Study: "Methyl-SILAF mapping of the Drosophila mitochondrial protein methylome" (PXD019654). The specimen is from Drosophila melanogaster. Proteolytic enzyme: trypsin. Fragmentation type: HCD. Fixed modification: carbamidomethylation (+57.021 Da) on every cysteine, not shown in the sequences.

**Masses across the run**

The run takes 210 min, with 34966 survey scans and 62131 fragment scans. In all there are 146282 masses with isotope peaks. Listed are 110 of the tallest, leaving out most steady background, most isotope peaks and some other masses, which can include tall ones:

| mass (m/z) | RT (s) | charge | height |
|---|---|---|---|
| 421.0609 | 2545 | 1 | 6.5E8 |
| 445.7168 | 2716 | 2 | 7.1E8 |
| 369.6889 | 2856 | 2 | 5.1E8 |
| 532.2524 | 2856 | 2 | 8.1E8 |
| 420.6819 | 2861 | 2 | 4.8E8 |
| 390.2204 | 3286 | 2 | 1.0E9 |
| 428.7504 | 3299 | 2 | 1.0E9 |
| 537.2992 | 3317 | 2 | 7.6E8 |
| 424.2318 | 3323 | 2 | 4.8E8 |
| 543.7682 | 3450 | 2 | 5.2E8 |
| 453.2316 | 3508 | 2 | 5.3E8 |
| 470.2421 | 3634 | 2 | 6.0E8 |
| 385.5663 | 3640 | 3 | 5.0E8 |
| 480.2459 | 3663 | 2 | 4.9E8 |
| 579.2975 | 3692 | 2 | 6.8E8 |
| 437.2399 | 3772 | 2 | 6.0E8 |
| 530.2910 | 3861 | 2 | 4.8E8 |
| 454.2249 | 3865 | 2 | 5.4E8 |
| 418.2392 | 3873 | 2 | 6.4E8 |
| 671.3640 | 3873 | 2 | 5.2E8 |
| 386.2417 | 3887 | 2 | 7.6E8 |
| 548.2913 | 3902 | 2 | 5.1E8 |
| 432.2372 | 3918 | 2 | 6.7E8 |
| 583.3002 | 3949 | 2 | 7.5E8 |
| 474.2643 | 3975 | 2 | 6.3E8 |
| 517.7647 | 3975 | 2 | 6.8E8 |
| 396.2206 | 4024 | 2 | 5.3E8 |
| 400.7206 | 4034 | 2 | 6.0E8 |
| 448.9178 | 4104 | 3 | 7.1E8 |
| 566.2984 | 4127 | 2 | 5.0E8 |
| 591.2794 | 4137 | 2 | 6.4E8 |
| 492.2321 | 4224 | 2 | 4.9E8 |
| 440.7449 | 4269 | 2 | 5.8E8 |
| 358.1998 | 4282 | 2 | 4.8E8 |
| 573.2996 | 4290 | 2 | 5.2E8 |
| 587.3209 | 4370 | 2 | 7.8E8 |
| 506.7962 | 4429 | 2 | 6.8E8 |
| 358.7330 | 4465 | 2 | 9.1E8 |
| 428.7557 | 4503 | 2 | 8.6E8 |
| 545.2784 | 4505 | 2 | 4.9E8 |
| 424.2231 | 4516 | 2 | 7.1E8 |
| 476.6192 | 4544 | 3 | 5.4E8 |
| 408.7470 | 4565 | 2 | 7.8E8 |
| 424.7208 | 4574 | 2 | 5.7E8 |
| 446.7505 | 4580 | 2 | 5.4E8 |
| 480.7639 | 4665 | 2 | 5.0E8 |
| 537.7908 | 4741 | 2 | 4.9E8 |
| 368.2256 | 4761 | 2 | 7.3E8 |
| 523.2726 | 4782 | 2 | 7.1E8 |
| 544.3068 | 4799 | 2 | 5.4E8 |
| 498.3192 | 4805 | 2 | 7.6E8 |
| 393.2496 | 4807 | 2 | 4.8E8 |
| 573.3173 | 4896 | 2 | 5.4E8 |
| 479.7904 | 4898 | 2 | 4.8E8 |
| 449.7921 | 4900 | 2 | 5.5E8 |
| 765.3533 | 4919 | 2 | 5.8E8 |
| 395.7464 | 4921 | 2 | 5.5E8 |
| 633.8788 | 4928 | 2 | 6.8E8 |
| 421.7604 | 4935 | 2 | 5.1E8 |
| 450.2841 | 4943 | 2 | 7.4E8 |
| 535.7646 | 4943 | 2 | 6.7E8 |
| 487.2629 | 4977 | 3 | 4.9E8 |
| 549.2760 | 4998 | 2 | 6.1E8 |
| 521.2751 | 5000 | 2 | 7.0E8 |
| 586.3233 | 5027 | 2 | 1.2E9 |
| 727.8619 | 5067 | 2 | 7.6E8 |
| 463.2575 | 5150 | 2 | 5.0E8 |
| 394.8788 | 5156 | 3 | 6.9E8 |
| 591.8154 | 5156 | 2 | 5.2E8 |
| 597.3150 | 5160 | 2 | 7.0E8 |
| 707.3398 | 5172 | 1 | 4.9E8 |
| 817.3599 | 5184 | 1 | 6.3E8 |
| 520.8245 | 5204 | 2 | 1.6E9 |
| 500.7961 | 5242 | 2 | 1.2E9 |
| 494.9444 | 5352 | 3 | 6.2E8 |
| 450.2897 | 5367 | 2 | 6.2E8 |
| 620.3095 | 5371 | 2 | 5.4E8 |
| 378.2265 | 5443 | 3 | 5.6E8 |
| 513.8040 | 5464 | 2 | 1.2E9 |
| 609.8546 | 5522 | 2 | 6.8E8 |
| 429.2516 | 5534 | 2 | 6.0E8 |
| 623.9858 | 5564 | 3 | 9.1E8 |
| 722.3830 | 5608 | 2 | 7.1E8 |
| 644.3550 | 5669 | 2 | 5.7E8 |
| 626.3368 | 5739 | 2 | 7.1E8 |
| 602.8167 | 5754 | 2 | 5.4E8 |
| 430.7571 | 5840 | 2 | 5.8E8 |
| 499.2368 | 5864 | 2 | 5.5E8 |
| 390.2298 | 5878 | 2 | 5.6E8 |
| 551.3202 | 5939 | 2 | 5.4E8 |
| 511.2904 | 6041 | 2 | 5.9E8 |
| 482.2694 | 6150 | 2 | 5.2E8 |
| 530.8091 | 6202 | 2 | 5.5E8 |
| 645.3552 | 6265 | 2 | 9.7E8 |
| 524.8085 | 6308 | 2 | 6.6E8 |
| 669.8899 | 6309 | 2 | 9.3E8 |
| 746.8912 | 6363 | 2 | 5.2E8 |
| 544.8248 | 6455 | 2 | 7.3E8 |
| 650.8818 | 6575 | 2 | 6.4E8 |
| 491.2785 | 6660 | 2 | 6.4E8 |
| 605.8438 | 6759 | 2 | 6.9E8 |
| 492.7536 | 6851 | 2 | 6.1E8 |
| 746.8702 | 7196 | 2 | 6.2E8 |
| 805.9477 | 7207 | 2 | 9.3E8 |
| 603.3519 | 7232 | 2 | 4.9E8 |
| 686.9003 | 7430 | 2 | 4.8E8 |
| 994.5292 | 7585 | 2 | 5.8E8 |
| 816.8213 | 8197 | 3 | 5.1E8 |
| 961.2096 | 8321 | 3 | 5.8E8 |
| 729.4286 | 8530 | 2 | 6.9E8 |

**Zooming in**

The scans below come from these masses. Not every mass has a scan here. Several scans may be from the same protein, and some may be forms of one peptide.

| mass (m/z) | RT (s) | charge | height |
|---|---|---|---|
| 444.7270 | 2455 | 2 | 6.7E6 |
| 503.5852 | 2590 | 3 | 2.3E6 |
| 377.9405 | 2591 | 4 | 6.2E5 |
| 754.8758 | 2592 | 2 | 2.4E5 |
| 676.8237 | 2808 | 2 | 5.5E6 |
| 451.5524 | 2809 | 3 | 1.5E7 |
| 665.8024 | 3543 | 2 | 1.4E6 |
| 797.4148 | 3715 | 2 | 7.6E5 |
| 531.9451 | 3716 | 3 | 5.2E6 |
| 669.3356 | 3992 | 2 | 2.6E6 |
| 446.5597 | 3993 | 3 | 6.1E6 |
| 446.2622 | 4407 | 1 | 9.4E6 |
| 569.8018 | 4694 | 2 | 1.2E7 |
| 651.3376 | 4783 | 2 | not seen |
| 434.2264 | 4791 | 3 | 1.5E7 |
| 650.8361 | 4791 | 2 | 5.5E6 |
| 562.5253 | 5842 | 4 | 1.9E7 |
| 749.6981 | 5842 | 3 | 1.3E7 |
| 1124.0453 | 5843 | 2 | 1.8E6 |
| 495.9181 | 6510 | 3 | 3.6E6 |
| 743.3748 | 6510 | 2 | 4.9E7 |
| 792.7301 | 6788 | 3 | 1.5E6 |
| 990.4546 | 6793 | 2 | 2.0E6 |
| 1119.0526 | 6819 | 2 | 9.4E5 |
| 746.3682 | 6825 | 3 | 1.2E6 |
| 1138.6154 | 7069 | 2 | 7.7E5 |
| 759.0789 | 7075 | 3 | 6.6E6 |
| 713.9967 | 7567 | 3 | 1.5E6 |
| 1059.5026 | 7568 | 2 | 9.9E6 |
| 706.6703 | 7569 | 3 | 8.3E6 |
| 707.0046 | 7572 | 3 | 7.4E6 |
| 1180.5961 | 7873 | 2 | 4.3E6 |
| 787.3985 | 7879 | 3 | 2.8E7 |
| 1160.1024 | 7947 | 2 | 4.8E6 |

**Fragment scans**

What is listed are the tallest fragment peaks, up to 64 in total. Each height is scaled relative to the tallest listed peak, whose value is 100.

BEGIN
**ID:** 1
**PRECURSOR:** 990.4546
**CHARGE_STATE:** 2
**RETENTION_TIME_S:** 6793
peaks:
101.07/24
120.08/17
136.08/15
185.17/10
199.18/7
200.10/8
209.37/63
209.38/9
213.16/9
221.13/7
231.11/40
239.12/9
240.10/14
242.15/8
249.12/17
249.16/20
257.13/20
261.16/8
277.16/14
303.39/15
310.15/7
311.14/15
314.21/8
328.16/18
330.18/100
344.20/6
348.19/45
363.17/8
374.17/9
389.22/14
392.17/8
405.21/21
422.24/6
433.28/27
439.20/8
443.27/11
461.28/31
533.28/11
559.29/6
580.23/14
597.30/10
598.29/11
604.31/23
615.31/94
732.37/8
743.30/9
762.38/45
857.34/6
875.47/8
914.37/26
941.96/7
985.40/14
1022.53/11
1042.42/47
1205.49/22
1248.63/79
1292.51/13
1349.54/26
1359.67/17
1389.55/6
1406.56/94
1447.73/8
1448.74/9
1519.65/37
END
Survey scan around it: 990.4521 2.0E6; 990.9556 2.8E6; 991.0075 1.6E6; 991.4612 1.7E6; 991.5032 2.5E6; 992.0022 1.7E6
Plausible peptides:
* FTVIIGGSYGAGNYGMCGR, probability 0.90
Source protein: Probable methylcrotonoyl-CoA carboxylase beta chain, mitochondrial (Mccc2, Q9V9A7)
Peak identities: 120.08: imm(F); 136.08: imm(Y); 185.17: VI-CO internal; 213.16: VI internal; 221.13: a2; 231.11: b2-H2O; 249.12: b2; 314.21: TVI internal; 330.18: b3-H2O; 348.19: b3; 392.17: y3; 433.28: a4; 443.27: b4-H2O; 461.28: b4; 580.23: y5; 743.30: y6; 857.34: y7; 914.37: y8; 985.40: y9; 1042.42: y10; 1205.49: y11; 1292.51: y12; 1349.54: y13; 1406.56: y14; 1519.65: y15

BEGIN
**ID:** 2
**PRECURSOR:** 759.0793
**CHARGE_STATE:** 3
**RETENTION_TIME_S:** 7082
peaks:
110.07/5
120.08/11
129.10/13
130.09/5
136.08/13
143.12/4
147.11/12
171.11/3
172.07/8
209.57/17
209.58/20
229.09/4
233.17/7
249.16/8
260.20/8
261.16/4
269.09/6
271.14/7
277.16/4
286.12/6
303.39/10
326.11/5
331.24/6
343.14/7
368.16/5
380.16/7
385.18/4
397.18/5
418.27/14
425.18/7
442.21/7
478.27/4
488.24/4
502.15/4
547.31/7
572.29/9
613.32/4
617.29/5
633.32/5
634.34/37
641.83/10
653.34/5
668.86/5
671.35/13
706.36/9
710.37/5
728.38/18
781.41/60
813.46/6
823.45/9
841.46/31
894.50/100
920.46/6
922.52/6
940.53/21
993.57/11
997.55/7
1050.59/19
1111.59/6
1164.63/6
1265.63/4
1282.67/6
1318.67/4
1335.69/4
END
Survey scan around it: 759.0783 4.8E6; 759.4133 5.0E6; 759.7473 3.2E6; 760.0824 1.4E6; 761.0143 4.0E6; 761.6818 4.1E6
Plausible peptides:
* LYGHTVGIVGNNGVLFSESALK, probability 0.99
Source protein: Probable methylcrotonoyl-CoA carboxylase beta chain, mitochondrial (Mccc2, Q9V9A7)
Peak identities: 110.07: imm(H); 120.08: imm(F); 129.10: y1-H2O; 130.09: y1-NH3; 136.08: imm(Y); 143.12: GI-CO internal; 147.11: y1; 171.11: GI internal; 172.07: GN internal; 229.09: NN internal; 233.17: LF-CO internal; 249.16: a2; 260.20: y2; 261.16: LF internal; 271.14: VGN internal; 277.16: b2; 286.12: GNN internal; 331.24: y3; 343.14: GNNG internal; 385.18: VGNN internal; 418.27: y4; 547.31: y5; 572.29: b5; 613.32: b12++; 633.32: b13-NH3++; 634.34: y6; 641.83: b13++; 653.34: b6-H2O; 671.35: b6; 710.37: b7-H2O; 728.38: b7; 781.41: y7; 813.46: a8; 823.45: b8-H2O; 841.46: b8; 894.50: y8; 922.52: b9-H2O; 940.53: b9; 993.57: y9; 997.55: b10; 1050.59: y10; 1111.59: b11; 1164.63: y11; 1265.63: b13-NH3; 1282.67: b13; 1318.67: y13-NH3; 1335.69: y13

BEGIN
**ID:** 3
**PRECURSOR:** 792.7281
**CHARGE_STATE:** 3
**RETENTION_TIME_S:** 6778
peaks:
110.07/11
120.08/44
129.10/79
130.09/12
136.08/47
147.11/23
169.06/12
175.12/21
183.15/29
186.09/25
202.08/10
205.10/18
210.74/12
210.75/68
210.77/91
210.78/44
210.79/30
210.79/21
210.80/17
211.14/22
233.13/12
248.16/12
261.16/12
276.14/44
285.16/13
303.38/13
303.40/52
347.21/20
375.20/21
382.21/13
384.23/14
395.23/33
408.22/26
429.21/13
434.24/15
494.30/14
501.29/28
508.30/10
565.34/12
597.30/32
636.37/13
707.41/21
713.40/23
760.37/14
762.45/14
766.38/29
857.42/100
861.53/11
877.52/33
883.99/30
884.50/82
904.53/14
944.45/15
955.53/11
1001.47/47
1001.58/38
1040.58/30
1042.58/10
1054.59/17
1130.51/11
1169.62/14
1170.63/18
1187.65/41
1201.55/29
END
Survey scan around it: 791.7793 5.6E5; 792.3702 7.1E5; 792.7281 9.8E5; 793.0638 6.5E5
Plausible peptides:
* LKAPIVEM[Oxidation]FEAEGSPYYSTAR as its M+1 isotope, probability 0.98
Source protein: Probable methylcrotonoyl-CoA carboxylase beta chain, mitochondrial (Mccc2, Q9V9A7)
Peak identities: 120.08: imm(F); 136.08: imm(Y); 175.12: y1; 347.21: y3; 429.21: y7++; 434.24: y4; 597.30: y5; 760.37: y6; 857.42: y7; 944.45: y8; 1001.47: y9; 1130.51: y10; 1201.55: y11

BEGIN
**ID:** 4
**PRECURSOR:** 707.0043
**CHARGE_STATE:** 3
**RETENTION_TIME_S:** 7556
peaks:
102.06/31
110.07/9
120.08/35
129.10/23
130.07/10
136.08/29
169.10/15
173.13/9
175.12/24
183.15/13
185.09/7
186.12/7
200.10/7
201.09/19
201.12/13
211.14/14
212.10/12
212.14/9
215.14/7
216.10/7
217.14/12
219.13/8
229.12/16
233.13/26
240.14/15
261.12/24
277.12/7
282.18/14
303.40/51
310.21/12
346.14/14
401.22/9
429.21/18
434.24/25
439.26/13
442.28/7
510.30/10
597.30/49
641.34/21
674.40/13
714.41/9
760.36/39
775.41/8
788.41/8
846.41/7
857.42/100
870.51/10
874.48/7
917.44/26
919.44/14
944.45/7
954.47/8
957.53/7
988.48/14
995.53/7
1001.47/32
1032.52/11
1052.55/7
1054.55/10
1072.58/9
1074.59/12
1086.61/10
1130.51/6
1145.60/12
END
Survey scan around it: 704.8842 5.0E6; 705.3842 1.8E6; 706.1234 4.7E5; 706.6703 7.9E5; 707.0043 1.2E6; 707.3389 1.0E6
Plausible peptides:
* APIVEMFEAEGSPYYSTAR as its M+1 isotope, probability 0.99
Source protein: Probable methylcrotonoyl-CoA carboxylase beta chain, mitochondrial (Mccc2, Q9V9A7)
Peak identities: 102.06: imm(E); 120.08: imm(F); 136.08: imm(Y); 169.10: b2; 175.12: y1; 183.15: PI-CO internal; 185.09: SP internal; 201.09: EA internal; 201.12: VE-CO internal; 211.14: PI internal; 229.12: VE internal; 233.13: PY-CO internal; 261.12: PY internal; 277.12: FE internal; 282.18: b3; 310.21: PIV internal; 429.21: y7++; 434.24: y4; 439.26: PIVE internal; 510.30: b5; 597.30: y5; 641.34: b6; 760.36: y6; 788.41: b7; 857.42: y7; 917.44: b8; 944.45: y8; 988.48: b9; 1001.47: y9; 1130.51: y10

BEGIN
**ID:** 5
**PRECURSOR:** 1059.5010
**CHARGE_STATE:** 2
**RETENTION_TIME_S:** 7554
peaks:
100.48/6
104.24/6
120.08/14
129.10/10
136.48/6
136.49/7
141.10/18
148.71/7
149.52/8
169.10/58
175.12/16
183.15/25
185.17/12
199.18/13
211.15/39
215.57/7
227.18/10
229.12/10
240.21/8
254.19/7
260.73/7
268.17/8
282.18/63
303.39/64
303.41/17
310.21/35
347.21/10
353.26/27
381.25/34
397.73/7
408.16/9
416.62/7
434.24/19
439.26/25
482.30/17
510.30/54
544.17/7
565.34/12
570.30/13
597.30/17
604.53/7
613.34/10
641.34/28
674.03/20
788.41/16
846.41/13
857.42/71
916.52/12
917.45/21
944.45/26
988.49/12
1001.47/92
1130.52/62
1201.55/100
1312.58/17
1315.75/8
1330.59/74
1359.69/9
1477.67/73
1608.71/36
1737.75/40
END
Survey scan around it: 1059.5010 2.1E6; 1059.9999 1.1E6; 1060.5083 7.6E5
Plausible peptides:
* APIVEMFEAEGSPYYSTAR, probability 0.99
Source protein: Probable methylcrotonoyl-CoA carboxylase beta chain, mitochondrial (Mccc2, Q9V9A7)
Peak identities: 120.08: imm(F); 141.10: a2; 169.10: b2; 175.12: y1; 183.15: PI-CO internal; 211.15: PI internal; 229.12: VE internal; 254.19: a3; 282.18: b3; 310.21: PIV internal; 347.21: y3; 353.26: a4; 381.25: b4; 408.16: EMF internal; 434.24: y4; 439.26: PIVE internal; 482.30: a5; 510.30: b5; 570.30: PIVEM internal; 597.30: y5; 613.34: a6; 641.34: b6; 788.41: b7; 857.42: y7; 917.45: b8; 944.45: y8; 988.49: b9; 1001.47: y9; 1130.52: y10; 1201.55: y11; 1312.58: y12-H2O; 1330.59: y12; 1477.67: y13; 1608.71: y14; 1737.75: y15

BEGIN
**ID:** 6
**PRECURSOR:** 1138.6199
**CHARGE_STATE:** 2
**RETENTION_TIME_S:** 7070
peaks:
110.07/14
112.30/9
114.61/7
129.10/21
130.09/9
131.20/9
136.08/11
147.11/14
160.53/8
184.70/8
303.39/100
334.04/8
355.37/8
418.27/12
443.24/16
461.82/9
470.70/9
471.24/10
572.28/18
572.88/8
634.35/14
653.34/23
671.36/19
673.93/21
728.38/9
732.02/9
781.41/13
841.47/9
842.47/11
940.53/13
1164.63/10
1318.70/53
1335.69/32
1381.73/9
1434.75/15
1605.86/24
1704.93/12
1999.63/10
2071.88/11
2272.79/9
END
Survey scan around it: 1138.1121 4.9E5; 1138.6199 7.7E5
Plausible peptides:
* LYGHTVGIVGNNGVLFSESALK as its M+1 isotope, probability 0.99
Source protein: Probable methylcrotonoyl-CoA carboxylase beta chain, mitochondrial (Mccc2, Q9V9A7)
Peak identities: 110.07: imm(H); 129.10: y1-H2O; 130.09: y1-NH3; 136.08: imm(Y); 147.11: y1; 418.27: y4; 443.24: a4; 471.24: b4; 572.28: b5; 634.35: y6; 653.34: b6-H2O; 671.36: b6; 728.38: b7; 781.41: y7; 841.47: b8; 842.47: b8 iso1; 940.53: b9; 1164.63: y11; 1335.69: y13; 1381.73: b14; 1434.75: y14

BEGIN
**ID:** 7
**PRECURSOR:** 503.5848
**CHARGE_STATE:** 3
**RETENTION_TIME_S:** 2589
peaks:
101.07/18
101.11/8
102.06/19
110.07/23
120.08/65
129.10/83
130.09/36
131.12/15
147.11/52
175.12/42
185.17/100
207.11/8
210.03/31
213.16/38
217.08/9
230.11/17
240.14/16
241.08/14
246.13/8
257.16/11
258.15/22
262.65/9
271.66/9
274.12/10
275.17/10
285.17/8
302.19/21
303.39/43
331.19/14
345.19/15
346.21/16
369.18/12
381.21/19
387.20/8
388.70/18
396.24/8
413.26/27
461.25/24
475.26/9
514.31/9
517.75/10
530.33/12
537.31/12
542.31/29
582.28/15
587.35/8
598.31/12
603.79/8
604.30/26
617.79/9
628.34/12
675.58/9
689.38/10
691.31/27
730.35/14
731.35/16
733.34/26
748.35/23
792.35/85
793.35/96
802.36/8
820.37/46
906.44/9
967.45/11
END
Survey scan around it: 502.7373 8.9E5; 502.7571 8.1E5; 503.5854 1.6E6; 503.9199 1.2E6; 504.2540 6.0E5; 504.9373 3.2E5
Plausible peptides:
* RAGKEFSEEEAQK, probability 0.99
Source protein: Probable methylcrotonoyl-CoA carboxylase beta chain, mitochondrial (Mccc2, Q9V9A7)
Peak identities: 101.07: imm(Q); 101.11: imm(K); 102.06: imm(E); 120.08: imm(F); 129.10: y1-H2O; 130.09: y1-NH3; 147.11: y1; 257.16: y2-H2O; 258.15: y2-NH3; 262.65: b5-H2O++; 271.66: b5++; 275.17: y2; 285.17: b3; 345.19: b6++; 346.21: y3; 396.24: b4-NH3; 413.26: b4; 475.26: y4; 514.31: a5; 517.75: b9++; 542.31: b5; 582.28: b10++; 603.79: y10-H2O++; 604.30: y5; 617.79: b11++; 689.38: b6; 733.34: y6; 802.36: y7-H2O; 820.37: y7; 967.45: y8

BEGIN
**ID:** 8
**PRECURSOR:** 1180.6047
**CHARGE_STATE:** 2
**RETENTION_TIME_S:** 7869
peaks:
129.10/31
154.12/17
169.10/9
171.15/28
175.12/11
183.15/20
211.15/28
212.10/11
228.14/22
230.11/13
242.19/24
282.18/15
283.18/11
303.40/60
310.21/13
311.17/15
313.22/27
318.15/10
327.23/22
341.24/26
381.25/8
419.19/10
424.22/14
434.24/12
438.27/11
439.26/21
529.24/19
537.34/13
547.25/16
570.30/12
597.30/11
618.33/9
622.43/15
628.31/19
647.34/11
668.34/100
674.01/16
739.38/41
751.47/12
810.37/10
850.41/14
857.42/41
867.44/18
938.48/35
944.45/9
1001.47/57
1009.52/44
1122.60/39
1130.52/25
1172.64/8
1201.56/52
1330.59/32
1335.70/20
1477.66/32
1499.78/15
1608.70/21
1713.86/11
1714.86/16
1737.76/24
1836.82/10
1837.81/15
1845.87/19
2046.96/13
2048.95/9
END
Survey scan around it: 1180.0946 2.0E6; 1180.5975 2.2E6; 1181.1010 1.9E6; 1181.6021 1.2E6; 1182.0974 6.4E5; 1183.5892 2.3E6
Plausible peptides:
* LKAPIVEMFEAEGSPYYSTAR as its M+1 isotope, probability 0.90
Source protein: Probable methylcrotonoyl-CoA carboxylase beta chain, mitochondrial (Mccc2, Q9V9A7)
Peak identities: 175.12: y1; 242.19: b2; 282.18: API internal; 310.21: PIV internal; 313.22: b3; 381.25: APIV internal; 434.24: y4; 439.26: PIVE internal; 570.30: PIVEM internal; 597.30: y5; 622.43: b6; 751.47: b7; 857.42: y7; 944.45: y8; 1001.47: y9; 1130.52: y10; 1201.56: y11; 1330.59: y12; 1477.66: y13; 1608.70: y14; 1737.76: y15; 1836.82: y16; 1837.81: y16 iso1; 2046.96: y18

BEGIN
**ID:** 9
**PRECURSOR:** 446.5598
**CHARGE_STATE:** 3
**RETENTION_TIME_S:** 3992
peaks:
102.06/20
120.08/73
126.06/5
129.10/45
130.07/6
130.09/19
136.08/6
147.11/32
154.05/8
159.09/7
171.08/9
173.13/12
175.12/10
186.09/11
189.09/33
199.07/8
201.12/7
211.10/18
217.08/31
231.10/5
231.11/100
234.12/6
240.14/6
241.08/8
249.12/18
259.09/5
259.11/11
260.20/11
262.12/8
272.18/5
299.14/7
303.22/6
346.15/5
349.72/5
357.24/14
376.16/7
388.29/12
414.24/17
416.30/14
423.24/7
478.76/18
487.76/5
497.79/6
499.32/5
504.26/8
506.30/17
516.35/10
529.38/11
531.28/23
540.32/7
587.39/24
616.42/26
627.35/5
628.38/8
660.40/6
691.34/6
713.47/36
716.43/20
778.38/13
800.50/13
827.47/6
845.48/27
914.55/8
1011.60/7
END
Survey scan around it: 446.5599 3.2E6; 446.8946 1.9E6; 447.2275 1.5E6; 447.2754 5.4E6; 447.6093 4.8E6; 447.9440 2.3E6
Plausible peptides:
* EFSEEEAQKLK, probability 0.99
Source protein: Probable methylcrotonoyl-CoA carboxylase beta chain, mitochondrial (Mccc2, Q9V9A7)
Peak identities: 102.06: a1; 120.08: imm(F); 129.10: y1-H2O; 130.09: y1-NH3; 147.11: y1; 249.12: a2; 259.11: b2-H2O; 260.20: y2; 346.15: b3-H2O; 349.72: y6-H2O++; 388.29: y3; 414.24: y7-H2O++; 423.24: y7++; 478.76: y8-H2O++; 487.76: y8++; 499.32: y4-NH3; 516.35: y4; 531.28: y9++; 587.39: y5; 716.43: y6; 827.47: y7-H2O; 845.48: y7

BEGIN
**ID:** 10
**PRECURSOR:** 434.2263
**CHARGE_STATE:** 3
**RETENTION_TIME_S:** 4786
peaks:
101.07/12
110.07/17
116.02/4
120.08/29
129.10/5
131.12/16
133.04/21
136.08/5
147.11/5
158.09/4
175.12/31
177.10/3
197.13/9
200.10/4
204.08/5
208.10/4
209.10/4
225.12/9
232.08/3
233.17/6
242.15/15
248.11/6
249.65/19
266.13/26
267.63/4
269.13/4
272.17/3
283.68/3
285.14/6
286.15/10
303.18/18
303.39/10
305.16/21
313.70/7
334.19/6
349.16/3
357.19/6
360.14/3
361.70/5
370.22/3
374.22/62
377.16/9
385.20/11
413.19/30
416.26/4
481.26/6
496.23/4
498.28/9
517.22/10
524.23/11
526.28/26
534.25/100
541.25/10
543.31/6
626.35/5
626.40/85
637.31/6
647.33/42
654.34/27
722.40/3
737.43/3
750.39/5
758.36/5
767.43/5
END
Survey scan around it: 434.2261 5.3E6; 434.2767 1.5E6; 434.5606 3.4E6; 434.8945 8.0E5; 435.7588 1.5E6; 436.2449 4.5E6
Plausible peptides:
* GAHFIQLCAQR, probability 0.99
Source protein: Probable methylcrotonoyl-CoA carboxylase beta chain, mitochondrial (Mccc2, Q9V9A7)
Peak identities: 101.07: a2; 110.07: imm(H); 120.08: imm(F); 133.04: imm(C(cam)); 158.09: y1-NH3; 175.12: y1; 200.10: AQ internal; 204.08: CA-CO internal; 209.10: AH internal; 232.08: CA internal; 242.15: IQ internal; 248.11: b3-H2O; 266.13: b3; 267.63: y4++; 285.14: HF internal; 286.15: y2-NH3; 303.18: y2; 357.19: y3-NH3; 360.14: CAQ internal; 374.22: y3; 385.20: a4; 413.19: b4; 498.28: a5; 517.22: y4-NH3; 526.28: b5; 534.25: y4; 626.35: a6; 637.31: b6-NH3; 647.33: y5; 654.34: b6; 750.39: b7-NH3; 758.36: y6-NH3; 767.43: b7

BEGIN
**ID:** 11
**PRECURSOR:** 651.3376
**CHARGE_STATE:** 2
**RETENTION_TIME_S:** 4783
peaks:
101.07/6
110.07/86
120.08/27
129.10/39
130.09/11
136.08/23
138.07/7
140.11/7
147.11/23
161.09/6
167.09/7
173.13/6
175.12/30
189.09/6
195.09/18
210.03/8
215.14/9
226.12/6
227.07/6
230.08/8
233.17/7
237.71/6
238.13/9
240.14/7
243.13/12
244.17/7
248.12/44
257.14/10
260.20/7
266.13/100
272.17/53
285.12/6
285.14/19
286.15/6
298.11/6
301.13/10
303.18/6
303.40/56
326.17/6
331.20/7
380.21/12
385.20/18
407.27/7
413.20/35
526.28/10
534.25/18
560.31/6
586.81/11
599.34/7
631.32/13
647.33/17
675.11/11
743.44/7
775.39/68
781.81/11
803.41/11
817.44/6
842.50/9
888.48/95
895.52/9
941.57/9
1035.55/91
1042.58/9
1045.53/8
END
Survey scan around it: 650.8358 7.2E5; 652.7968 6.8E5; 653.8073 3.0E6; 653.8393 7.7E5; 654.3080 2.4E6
Plausible peptides:
* GAHFIQLCAQR as its M+1 isotope, probability 0.99
Source protein: Probable methylcrotonoyl-CoA carboxylase beta chain, mitochondrial (Mccc2, Q9V9A7)
Peak identities: 101.07: a2; 110.07: imm(H); 120.08: imm(F); 175.12: y1; 238.13: a3; 248.12: b3-H2O; 257.14: HF-CO internal; 266.13: b3; 285.14: HF internal; 286.15: y2-NH3; 303.18: y2; 385.20: a4; 413.20: b4; 526.28: b5; 534.25: y4; 586.81: y9++; 647.33: y5; 775.39: y6; 888.48: y7; 1035.55: y8

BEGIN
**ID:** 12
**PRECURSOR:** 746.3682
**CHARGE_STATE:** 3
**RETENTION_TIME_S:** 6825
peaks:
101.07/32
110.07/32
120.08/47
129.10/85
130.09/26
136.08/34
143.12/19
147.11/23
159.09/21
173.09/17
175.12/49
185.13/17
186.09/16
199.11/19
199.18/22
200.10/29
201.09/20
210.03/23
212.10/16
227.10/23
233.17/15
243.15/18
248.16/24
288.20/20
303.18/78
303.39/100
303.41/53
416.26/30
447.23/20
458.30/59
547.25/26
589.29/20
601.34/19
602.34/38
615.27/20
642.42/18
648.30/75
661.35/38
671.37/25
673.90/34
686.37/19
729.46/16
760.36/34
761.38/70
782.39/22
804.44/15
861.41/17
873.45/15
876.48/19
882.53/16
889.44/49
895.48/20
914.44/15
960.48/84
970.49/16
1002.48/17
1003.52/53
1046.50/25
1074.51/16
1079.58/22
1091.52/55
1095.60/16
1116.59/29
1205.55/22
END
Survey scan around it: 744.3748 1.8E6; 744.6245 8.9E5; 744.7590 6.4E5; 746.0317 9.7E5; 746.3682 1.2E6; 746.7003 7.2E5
Plausible peptides:
* ISVM[Oxidation]GGTQAANVMAQITEDQR as its M+1 isotope, probability 0.99
Source protein: Probable methylcrotonoyl-CoA carboxylase beta chain, mitochondrial (Mccc2, Q9V9A7)
Peak identities: 101.07: imm(Q); 175.12: y1; 303.18: y2; 447.23: b4; 547.25: y4; 648.30: y5; 761.38: y6; 861.41: b9; 889.44: y7; 914.44: b10-H2O; 960.48: y8; 1046.50: b11; 1091.52: y9

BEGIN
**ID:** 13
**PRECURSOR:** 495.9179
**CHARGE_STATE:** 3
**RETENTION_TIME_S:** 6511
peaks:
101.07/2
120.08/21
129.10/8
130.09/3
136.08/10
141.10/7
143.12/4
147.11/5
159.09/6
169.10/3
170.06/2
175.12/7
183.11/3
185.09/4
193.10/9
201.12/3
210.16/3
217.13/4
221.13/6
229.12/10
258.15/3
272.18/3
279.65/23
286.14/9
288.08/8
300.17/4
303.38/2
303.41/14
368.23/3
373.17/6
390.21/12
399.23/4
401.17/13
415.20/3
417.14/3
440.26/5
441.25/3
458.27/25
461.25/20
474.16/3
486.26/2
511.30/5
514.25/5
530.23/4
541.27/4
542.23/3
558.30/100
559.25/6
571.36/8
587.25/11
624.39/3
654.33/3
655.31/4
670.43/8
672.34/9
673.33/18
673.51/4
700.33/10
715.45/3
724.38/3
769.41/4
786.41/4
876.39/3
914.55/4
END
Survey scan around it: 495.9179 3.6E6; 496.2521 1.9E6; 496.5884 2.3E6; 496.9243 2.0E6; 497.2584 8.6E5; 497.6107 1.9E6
Plausible peptides:
* LWDDGIIDPANTR, probability 0.99
Source protein: Probable methylcrotonoyl-CoA carboxylase beta chain, mitochondrial (Mccc2, Q9V9A7)
Peak identities: 141.10: PA-CO internal; 159.09: imm(W); 169.10: PA internal; 175.12: y1; 201.12: ID-CO internal; 229.12: ID internal; 272.18: a2; 279.65: y5++; 286.14: DGI internal; 288.08: DDG internal; 300.17: b2; 390.21: y3; 399.23: DGII internal; 401.17: DDGI internal; 415.20: b3; 417.14: WDD internal; 441.25: y8-H2O++; 461.25: y4; 474.16: WDDG internal; 530.23: b4; 541.27: y5-NH3; 558.30: y5; 559.25: a5; 587.25: b5; 672.34: a6; 673.33: y6; 700.33: b6; 786.41: y7

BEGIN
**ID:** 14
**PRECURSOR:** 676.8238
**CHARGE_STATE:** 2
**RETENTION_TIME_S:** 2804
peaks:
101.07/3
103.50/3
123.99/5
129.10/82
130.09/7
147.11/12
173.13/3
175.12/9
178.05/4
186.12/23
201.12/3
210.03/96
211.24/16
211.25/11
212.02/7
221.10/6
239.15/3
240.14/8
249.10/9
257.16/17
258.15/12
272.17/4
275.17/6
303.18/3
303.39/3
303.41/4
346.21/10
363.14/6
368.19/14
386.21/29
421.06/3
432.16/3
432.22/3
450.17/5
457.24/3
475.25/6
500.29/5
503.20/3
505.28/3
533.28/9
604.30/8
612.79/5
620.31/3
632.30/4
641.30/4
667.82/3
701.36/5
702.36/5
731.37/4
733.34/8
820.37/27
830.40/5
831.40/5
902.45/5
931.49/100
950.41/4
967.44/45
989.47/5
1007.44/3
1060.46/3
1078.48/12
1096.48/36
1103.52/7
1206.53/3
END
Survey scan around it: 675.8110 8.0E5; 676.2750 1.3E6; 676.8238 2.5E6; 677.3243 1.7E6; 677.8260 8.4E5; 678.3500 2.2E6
Relative to scan 7, the neutral mass is about 156.10 Da lighter. The peaks in common include that scan's y1, y2, y3, y4, y5, y6, y7 and y8. Shifted by that mass: scan 7's b4 to 257.16 (b3 here), b5 to 386.21 (b4 here), b6 to 533.28 (b5 here).
Plausible peptides:
* AGKEFSEEEAQK, probability 0.99
Source protein: Probable methylcrotonoyl-CoA carboxylase beta chain, mitochondrial (Mccc2, Q9V9A7)
Peak identities: 101.07: a2; 129.10: y1-H2O; 130.09: y1-NH3; 147.11: y1; 239.15: b3-H2O; 240.14: b3-NH3; 257.16: b3; 258.15: y2-NH3; 275.17: y2; 346.21: y3; 368.19: b4-H2O; 386.21: b4; 457.24: y4-H2O; 475.25: y4; 505.28: a5; 533.28: b5; 604.30: y5; 612.79: y10++; 620.31: b6; 632.30: y11-H2O++; 641.30: y11++; 667.82: prec-H2O++; 733.34: y6; 820.37: y7; 950.41: y8-NH3; 967.44: y8; 1007.44: b9; 1060.46: b10-H2O; 1078.48: b10; 1096.48: y9; 1206.53: b11

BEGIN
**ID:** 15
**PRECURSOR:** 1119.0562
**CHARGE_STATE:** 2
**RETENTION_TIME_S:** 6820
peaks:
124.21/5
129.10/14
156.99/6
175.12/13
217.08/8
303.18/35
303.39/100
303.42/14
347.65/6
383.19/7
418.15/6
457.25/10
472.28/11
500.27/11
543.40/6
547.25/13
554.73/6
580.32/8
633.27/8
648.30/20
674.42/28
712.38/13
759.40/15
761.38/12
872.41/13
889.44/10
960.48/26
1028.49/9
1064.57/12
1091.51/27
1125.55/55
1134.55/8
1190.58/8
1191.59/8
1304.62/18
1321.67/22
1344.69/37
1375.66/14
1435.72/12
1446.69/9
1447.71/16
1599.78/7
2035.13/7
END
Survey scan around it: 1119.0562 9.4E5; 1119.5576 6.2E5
Plausible peptides:
* ISVM[Oxidation]GGTQAANVMAQITEDQR as its M+1 isotope, probability 0.90
Source protein: Probable methylcrotonoyl-CoA carboxylase beta chain, mitochondrial (Mccc2, Q9V9A7)
Peak identities: 175.12: y1; 303.18: y2; 547.25: y4; 648.30: y5; 761.38: y6; 872.41: y7-NH3; 889.44: y7; 960.48: y8; 1028.49: b11-H2O; 1091.51: y9; 1190.58: y10; 1191.59: y10 iso1; 1304.62: y11; 1375.66: y12; 1446.69: y13; 1447.71: y13 iso1

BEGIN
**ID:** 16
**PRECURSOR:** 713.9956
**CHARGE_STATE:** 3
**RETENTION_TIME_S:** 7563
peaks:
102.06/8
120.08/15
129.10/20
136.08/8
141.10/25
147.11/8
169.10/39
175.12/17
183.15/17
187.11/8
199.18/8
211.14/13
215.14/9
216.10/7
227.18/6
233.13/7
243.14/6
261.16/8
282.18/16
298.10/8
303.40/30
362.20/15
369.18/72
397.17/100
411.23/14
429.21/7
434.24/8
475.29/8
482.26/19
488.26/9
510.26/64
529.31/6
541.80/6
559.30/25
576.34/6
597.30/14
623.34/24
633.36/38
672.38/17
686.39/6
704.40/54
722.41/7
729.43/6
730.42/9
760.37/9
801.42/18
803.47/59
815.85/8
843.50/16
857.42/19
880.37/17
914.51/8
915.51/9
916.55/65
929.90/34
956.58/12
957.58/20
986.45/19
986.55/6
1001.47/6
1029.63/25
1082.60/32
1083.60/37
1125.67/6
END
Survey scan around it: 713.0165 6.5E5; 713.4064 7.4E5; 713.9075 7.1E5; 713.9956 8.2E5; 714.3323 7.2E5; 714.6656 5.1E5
Compared with scan 5, this peptide measures about 21.98 Da heavier. Recurring here: that scan's b2, b3, y1, y4, y5, y7 and y9.
Plausible peptides:
* APIVEMFEAEGSPYYSTAR + a sodium ion in place of a proton (+21.982 Da) (site open), probability 0.90
Source protein: Probable methylcrotonoyl-CoA carboxylase beta chain, mitochondrial (Mccc2, Q9V9A7)
Peak identities: 102.06: imm(E); 120.08: imm(F); 136.08: imm(Y); 141.10: a2; 169.10: b2; 175.12: y1; 282.18: b3; 429.21: y7++; 434.24: y4; 597.30: y5; 760.37: y6; 815.85: y14++; 857.42: y7; 880.37: y15++; 929.90: y16++; 986.45: y17++; 1001.47: y9

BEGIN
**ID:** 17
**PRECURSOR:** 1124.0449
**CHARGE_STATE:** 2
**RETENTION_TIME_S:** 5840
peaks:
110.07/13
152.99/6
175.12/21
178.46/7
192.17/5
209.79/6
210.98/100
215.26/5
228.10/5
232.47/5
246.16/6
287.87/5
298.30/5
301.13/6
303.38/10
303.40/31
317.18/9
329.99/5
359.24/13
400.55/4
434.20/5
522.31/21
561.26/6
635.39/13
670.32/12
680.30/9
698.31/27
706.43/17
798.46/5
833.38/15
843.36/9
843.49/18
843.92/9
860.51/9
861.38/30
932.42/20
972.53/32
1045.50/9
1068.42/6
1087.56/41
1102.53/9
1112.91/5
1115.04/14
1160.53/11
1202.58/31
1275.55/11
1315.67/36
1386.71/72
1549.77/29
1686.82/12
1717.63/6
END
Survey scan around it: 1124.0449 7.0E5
Plausible peptides:
* TSGVTDHYALDDEHALYLAR, probability 0.99
Source protein: Probable methylcrotonoyl-CoA carboxylase beta chain, mitochondrial (Mccc2, Q9V9A7)
Peak identities: 110.07: imm(H); 175.12: y1; 228.10: b3-H2O; 246.16: y2; 301.13: HY internal; 359.24: y3; 522.31: y4; 561.26: b6; 635.39: y5; 670.32: a7; 680.30: b7-H2O; 698.31: b7; 706.43: y6; 833.38: a8; 843.36: b8-H2O; 843.49: y7; 843.92: y14++; 861.38: b8; 932.42: b9; 972.53: y8; 1045.50: b10; 1087.56: y9; 1115.04: prec-H2O++; 1160.53: b11; 1202.58: y10; 1275.55: b12; 1315.67: y11; 1386.71: y12; 1549.77: y13; 1686.82: y14

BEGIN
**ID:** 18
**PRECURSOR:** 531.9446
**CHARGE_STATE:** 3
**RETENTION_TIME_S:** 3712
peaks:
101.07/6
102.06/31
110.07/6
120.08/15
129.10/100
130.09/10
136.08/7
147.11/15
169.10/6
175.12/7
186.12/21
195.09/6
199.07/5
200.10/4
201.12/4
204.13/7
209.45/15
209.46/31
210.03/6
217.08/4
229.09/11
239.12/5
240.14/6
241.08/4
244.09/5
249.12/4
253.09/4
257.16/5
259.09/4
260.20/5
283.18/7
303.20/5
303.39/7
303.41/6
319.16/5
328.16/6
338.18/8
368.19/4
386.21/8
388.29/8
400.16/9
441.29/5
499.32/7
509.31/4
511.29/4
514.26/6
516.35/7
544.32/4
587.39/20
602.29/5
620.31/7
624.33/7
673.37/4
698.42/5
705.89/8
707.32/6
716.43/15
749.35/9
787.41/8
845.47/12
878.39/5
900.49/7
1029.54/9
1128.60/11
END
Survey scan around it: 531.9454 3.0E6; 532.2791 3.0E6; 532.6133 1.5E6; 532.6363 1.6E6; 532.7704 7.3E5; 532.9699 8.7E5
Compared with scan 14, the neutral mass is about 241.18 Da heavier. The peaks in common include that scan's b3, b4, b6 and y1. Shifted by that mass: scan 14's y2 to 516.35 (y4 here), y3 to 587.39 (y5 here), y4 to 716.43 (y6 here), y5 to 845.47 (y7 here).
Plausible peptides:
* AGKEFSEEEAQKLK, probability 0.99
Source protein: Probable methylcrotonoyl-CoA carboxylase beta chain, mitochondrial (Mccc2, Q9V9A7)
Peak identities: 101.07: a2; 102.06: imm(E); 120.08: imm(F); 129.10: y1-H2O; 130.09: y1-NH3; 147.11: y1; 240.14: b3-NH3; 257.16: b3; 260.20: y2; 368.19: b4-H2O; 386.21: b4; 388.29: y3; 441.29: AQKL internal; 499.32: y4-NH3; 516.35: y4; 587.39: y5; 602.29: b6-H2O; 620.31: b6; 698.42: y6-H2O; 716.43: y6; 749.35: b7; 845.47: y7; 878.39: b8
Further peaks fit a co-eluting peptide: GKPGKVEINEQQLR (3+, m/z 532.64): 175.12: y1; 186.12: b2; 283.18: b3; 544.32: y4; 673.37: y5; 787.41: y6; 900.49: y7; 1029.54: y8; 1128.60: y9

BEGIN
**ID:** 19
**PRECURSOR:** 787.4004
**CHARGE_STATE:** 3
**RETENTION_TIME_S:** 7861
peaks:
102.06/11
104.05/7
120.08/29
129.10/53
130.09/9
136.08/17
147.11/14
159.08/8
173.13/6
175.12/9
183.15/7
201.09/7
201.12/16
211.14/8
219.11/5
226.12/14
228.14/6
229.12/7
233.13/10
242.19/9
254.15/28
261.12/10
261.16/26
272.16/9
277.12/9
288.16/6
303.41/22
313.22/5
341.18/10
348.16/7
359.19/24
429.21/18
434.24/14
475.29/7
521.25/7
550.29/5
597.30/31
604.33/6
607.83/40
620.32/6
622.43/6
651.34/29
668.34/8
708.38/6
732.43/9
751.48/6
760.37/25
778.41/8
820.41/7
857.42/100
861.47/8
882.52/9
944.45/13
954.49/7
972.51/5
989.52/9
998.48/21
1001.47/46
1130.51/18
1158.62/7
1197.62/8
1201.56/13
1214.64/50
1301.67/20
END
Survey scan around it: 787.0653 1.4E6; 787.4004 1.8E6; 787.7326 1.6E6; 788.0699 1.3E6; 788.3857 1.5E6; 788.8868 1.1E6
Plausible peptides:
* LKAPIVEMFEAEGSPYYSTAR as its M+1 isotope, probability 0.99
Source protein: Probable methylcrotonoyl-CoA carboxylase beta chain, mitochondrial (Mccc2, Q9V9A7)
Peak identities: 102.06: imm(E); 104.05: imm(M); 120.08: imm(F); 136.08: imm(Y); 175.12: y1; 183.15: PI-CO internal; 201.09: EA internal; 201.12: VE-CO internal; 211.14: PI internal; 229.12: VE internal; 233.13: PY-CO internal; 242.19: b2; 261.12: PY internal; 277.12: FE internal; 313.22: b3; 348.16: FEA internal; 429.21: y7++; 434.24: y4; 597.30: y5; 622.43: b6; 751.48: b7; 760.37: y6; 857.42: y7; 882.52: b8; 944.45: y8; 998.48: b18-NH3++; 1001.47: y9; 1130.51: y10; 1158.62: b10; 1201.56: y11

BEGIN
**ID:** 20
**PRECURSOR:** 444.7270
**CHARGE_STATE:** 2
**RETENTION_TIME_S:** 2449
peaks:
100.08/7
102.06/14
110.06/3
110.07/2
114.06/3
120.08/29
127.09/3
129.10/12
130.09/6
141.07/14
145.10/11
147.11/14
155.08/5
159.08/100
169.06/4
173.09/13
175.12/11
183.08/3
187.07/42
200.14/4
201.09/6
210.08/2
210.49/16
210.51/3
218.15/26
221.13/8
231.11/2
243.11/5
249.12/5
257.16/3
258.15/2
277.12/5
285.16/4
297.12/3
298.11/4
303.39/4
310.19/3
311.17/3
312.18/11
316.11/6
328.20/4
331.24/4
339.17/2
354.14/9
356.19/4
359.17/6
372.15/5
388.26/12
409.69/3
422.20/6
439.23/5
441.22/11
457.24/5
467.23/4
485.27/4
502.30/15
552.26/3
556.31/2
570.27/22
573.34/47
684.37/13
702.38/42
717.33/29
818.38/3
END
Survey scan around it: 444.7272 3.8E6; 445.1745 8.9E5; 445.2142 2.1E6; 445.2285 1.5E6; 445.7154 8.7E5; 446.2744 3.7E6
Plausible peptides:
* DAEANGIAK, probability 0.99
Source protein: Probable methylcrotonoyl-CoA carboxylase beta chain, mitochondrial (Mccc2, Q9V9A7)
Peak identities: 102.06: imm(E); 129.10: y1-H2O; 130.09: y1-NH3; 147.11: y1; 159.08: a2; 169.06: b2-H2O; 173.09: AE-CO internal; 183.08: AE-H2O internal; 187.07: b2; 200.14: y2-H2O; 201.09: AE internal; 218.15: y2; 243.11: ANG internal; 285.16: NGI internal; 298.11: b3-H2O; 316.11: b3; 331.24: y3; 356.19: ANGI internal; 372.15: EANG internal; 388.26: y4; 485.27: y5-NH3; 502.30: y5; 556.31: y6-NH3; 573.34: y6; 684.37: y7-H2O; 702.38: y7

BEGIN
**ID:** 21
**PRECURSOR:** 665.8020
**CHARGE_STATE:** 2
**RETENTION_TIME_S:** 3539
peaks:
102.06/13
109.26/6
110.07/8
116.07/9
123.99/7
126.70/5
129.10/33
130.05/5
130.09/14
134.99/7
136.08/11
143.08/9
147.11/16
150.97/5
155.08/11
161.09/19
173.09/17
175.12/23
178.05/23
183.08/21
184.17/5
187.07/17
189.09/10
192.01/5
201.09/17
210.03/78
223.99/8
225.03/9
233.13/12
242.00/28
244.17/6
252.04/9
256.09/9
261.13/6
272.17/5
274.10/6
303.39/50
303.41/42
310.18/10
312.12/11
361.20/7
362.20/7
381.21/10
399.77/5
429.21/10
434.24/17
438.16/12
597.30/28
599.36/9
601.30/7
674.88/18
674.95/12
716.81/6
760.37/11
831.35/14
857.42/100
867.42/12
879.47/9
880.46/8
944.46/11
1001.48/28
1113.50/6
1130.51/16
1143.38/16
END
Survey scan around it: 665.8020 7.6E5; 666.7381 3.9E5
Against scan 5, the neutral mass is about 787.40 Da lighter. Recurring here: that scan's y1, y4, y5, y7, y8, y9 and y10.
Plausible peptides:
* EAEGSPYYSTAR, probability 0.99
Source protein: Probable methylcrotonoyl-CoA carboxylase beta chain, mitochondrial (Mccc2, Q9V9A7)
Peak identities: 102.06: a1; 136.08: imm(Y); 173.09: a2; 175.12: y1; 183.08: b2-H2O; 201.09: b2; 256.09: EGS-H2O internal; 274.10: EGS internal; 312.12: b3-H2O; 429.21: y7++; 434.24: y4; 597.30: y5; 760.37: y6; 857.42: y7; 944.46: y8; 1001.48: y9; 1113.50: y10-NH3; 1130.51: y10

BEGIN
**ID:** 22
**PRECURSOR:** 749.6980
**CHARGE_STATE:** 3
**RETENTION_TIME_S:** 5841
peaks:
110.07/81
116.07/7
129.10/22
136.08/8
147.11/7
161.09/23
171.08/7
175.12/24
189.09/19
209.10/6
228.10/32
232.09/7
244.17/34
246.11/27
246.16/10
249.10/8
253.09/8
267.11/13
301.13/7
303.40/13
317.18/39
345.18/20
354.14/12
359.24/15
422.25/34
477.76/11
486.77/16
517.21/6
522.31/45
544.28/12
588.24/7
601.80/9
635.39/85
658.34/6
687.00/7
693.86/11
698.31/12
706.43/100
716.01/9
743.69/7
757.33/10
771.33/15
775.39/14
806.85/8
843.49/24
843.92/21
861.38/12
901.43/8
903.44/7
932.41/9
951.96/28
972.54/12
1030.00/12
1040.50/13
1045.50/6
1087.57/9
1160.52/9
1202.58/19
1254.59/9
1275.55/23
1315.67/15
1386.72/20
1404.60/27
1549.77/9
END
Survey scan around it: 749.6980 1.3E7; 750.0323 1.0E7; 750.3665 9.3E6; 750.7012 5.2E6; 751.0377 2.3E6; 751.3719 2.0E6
The same neutral mass as scan 17, in a different charge state and at about the same time. Shared peaks include scan 17's y6, y7, y8, y10, y11, y12, y13 and y14++.
Plausible peptides:
* TSGVTDHYALDDEHALYLAR, probability 0.99
Source protein: Probable methylcrotonoyl-CoA carboxylase beta chain, mitochondrial (Mccc2, Q9V9A7)
Peak identities: 110.07: imm(H); 136.08: imm(Y); 161.09: a2; 171.08: b2-H2O; 175.12: y1; 189.09: b2; 209.10: HA internal; 228.10: b3-H2O; 246.11: b3; 246.16: y2; 249.10: EH-H2O internal; 253.09: DH internal; 267.11: EH internal; 301.13: HY internal; 317.18: a4; 345.18: b4; 354.14: TDH internal; 359.24: y3; 422.25: y7++; 477.76: y8-H2O++; 486.77: y8++; 517.21: TDHY internal; 522.31: y4; 544.28: y9++; 601.80: y10++; 635.39: y5; 658.34: y11++; 687.00: y18+++; 693.86: y12++; 698.31: b7; 706.43: y6; 716.01: y19+++; 743.69: prec-H2O+++; 771.33: b14++; 775.39: y13++; 806.85: b15++; 843.49: y7; 843.92: y14++; 861.38: b8; 901.43: y15++; 932.41: b9; 951.96: y16++; 972.54: y8; 1030.00: y18++; 1045.50: b10; 1160.52: b11; 1202.58: y10; 1275.55: b12; 1315.67: y11; 1386.72: y12; 1404.60: b13; 1549.77: y13

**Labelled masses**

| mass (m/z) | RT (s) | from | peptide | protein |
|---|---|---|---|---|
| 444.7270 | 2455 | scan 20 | DAEANGIAK | Mccc2 |
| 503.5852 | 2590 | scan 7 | RAGKEFSEEEAQK | Mccc2 |
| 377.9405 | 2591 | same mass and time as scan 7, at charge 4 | RAGKEFSEEEAQK | Mccc2 |
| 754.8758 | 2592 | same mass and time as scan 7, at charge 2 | RAGKEFSEEEAQK | Mccc2 |
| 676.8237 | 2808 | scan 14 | AGKEFSEEEAQK | Mccc2 |
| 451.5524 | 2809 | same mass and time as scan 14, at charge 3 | AGKEFSEEEAQK | Mccc2 |
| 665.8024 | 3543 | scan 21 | EAEGSPYYSTAR | Mccc2 |
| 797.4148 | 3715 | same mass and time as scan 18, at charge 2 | AGKEFSEEEAQKLK | Mccc2 |
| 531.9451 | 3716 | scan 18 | AGKEFSEEEAQKLK | Mccc2 |
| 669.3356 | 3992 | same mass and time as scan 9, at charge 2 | EFSEEEAQKLK | Mccc2 |
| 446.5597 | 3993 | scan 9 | EFSEEEAQKLK | Mccc2 |
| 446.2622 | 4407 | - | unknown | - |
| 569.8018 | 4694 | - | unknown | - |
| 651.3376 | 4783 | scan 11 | GAHFIQLCAQR as its M+1 isotope | Mccc2 |
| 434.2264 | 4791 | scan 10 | GAHFIQLCAQR | Mccc2 |
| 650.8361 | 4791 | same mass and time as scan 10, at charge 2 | GAHFIQLCAQR | Mccc2 |
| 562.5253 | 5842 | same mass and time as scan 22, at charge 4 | TSGVTDHYALDDEHALYLAR | Mccc2 |
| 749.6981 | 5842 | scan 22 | TSGVTDHYALDDEHALYLAR | Mccc2 |
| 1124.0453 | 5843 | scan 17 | TSGVTDHYALDDEHALYLAR | Mccc2 |
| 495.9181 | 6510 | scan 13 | LWDDGIIDPANTR | Mccc2 |
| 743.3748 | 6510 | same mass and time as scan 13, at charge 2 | LWDDGIIDPANTR | Mccc2 |
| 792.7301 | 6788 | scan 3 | LKAPIVEM[Oxidation]FEAEGSPYYSTAR as its M+1 isotope | Mccc2 |
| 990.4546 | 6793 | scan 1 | FTVIIGGSYGAGNYGMCGR | Mccc2 |
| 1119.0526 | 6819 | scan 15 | ISVM[Oxidation]GGTQAANVMAQITEDQR as its M+1 isotope | Mccc2 |
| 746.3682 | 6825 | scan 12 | ISVM[Oxidation]GGTQAANVMAQITEDQR as its M+1 isotope | Mccc2 |
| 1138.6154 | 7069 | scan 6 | LYGHTVGIVGNNGVLFSESALK as its M+1 isotope | Mccc2 |
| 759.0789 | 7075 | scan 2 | LYGHTVGIVGNNGVLFSESALK | Mccc2 |
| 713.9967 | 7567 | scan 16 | APIVEMFEAEGSPYYSTAR plus a sodium ion in place of a proton (+21.982 Da), site not determined | Mccc2 |
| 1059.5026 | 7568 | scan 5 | APIVEMFEAEGSPYYSTAR | Mccc2 |
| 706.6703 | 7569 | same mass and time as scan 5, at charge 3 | APIVEMFEAEGSPYYSTAR | Mccc2 |
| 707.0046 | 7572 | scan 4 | APIVEMFEAEGSPYYSTAR as its M+1 isotope | Mccc2 |
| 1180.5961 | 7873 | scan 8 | LKAPIVEMFEAEGSPYYSTAR as its M+1 isotope | Mccc2 |
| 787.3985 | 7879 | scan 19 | LKAPIVEMFEAEGSPYYSTAR as its M+1 isotope | Mccc2 |
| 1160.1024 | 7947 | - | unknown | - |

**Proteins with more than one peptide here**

- Scans 1, 2, 3, 4, 5, 6, 7, 8, 9, 10, 11, 12, 13, 14, 15, 16, 17, 18, 19, 20, 21 and 22: 14 peptides of Probable methylcrotonoyl-CoA carboxylase beta chain, mitochondrial (Mccc2, Q9V9A7). These scans cover residues 268-287, 377-409, 427-435, 452-470, 485-505 and 507-553 of its 578 residues.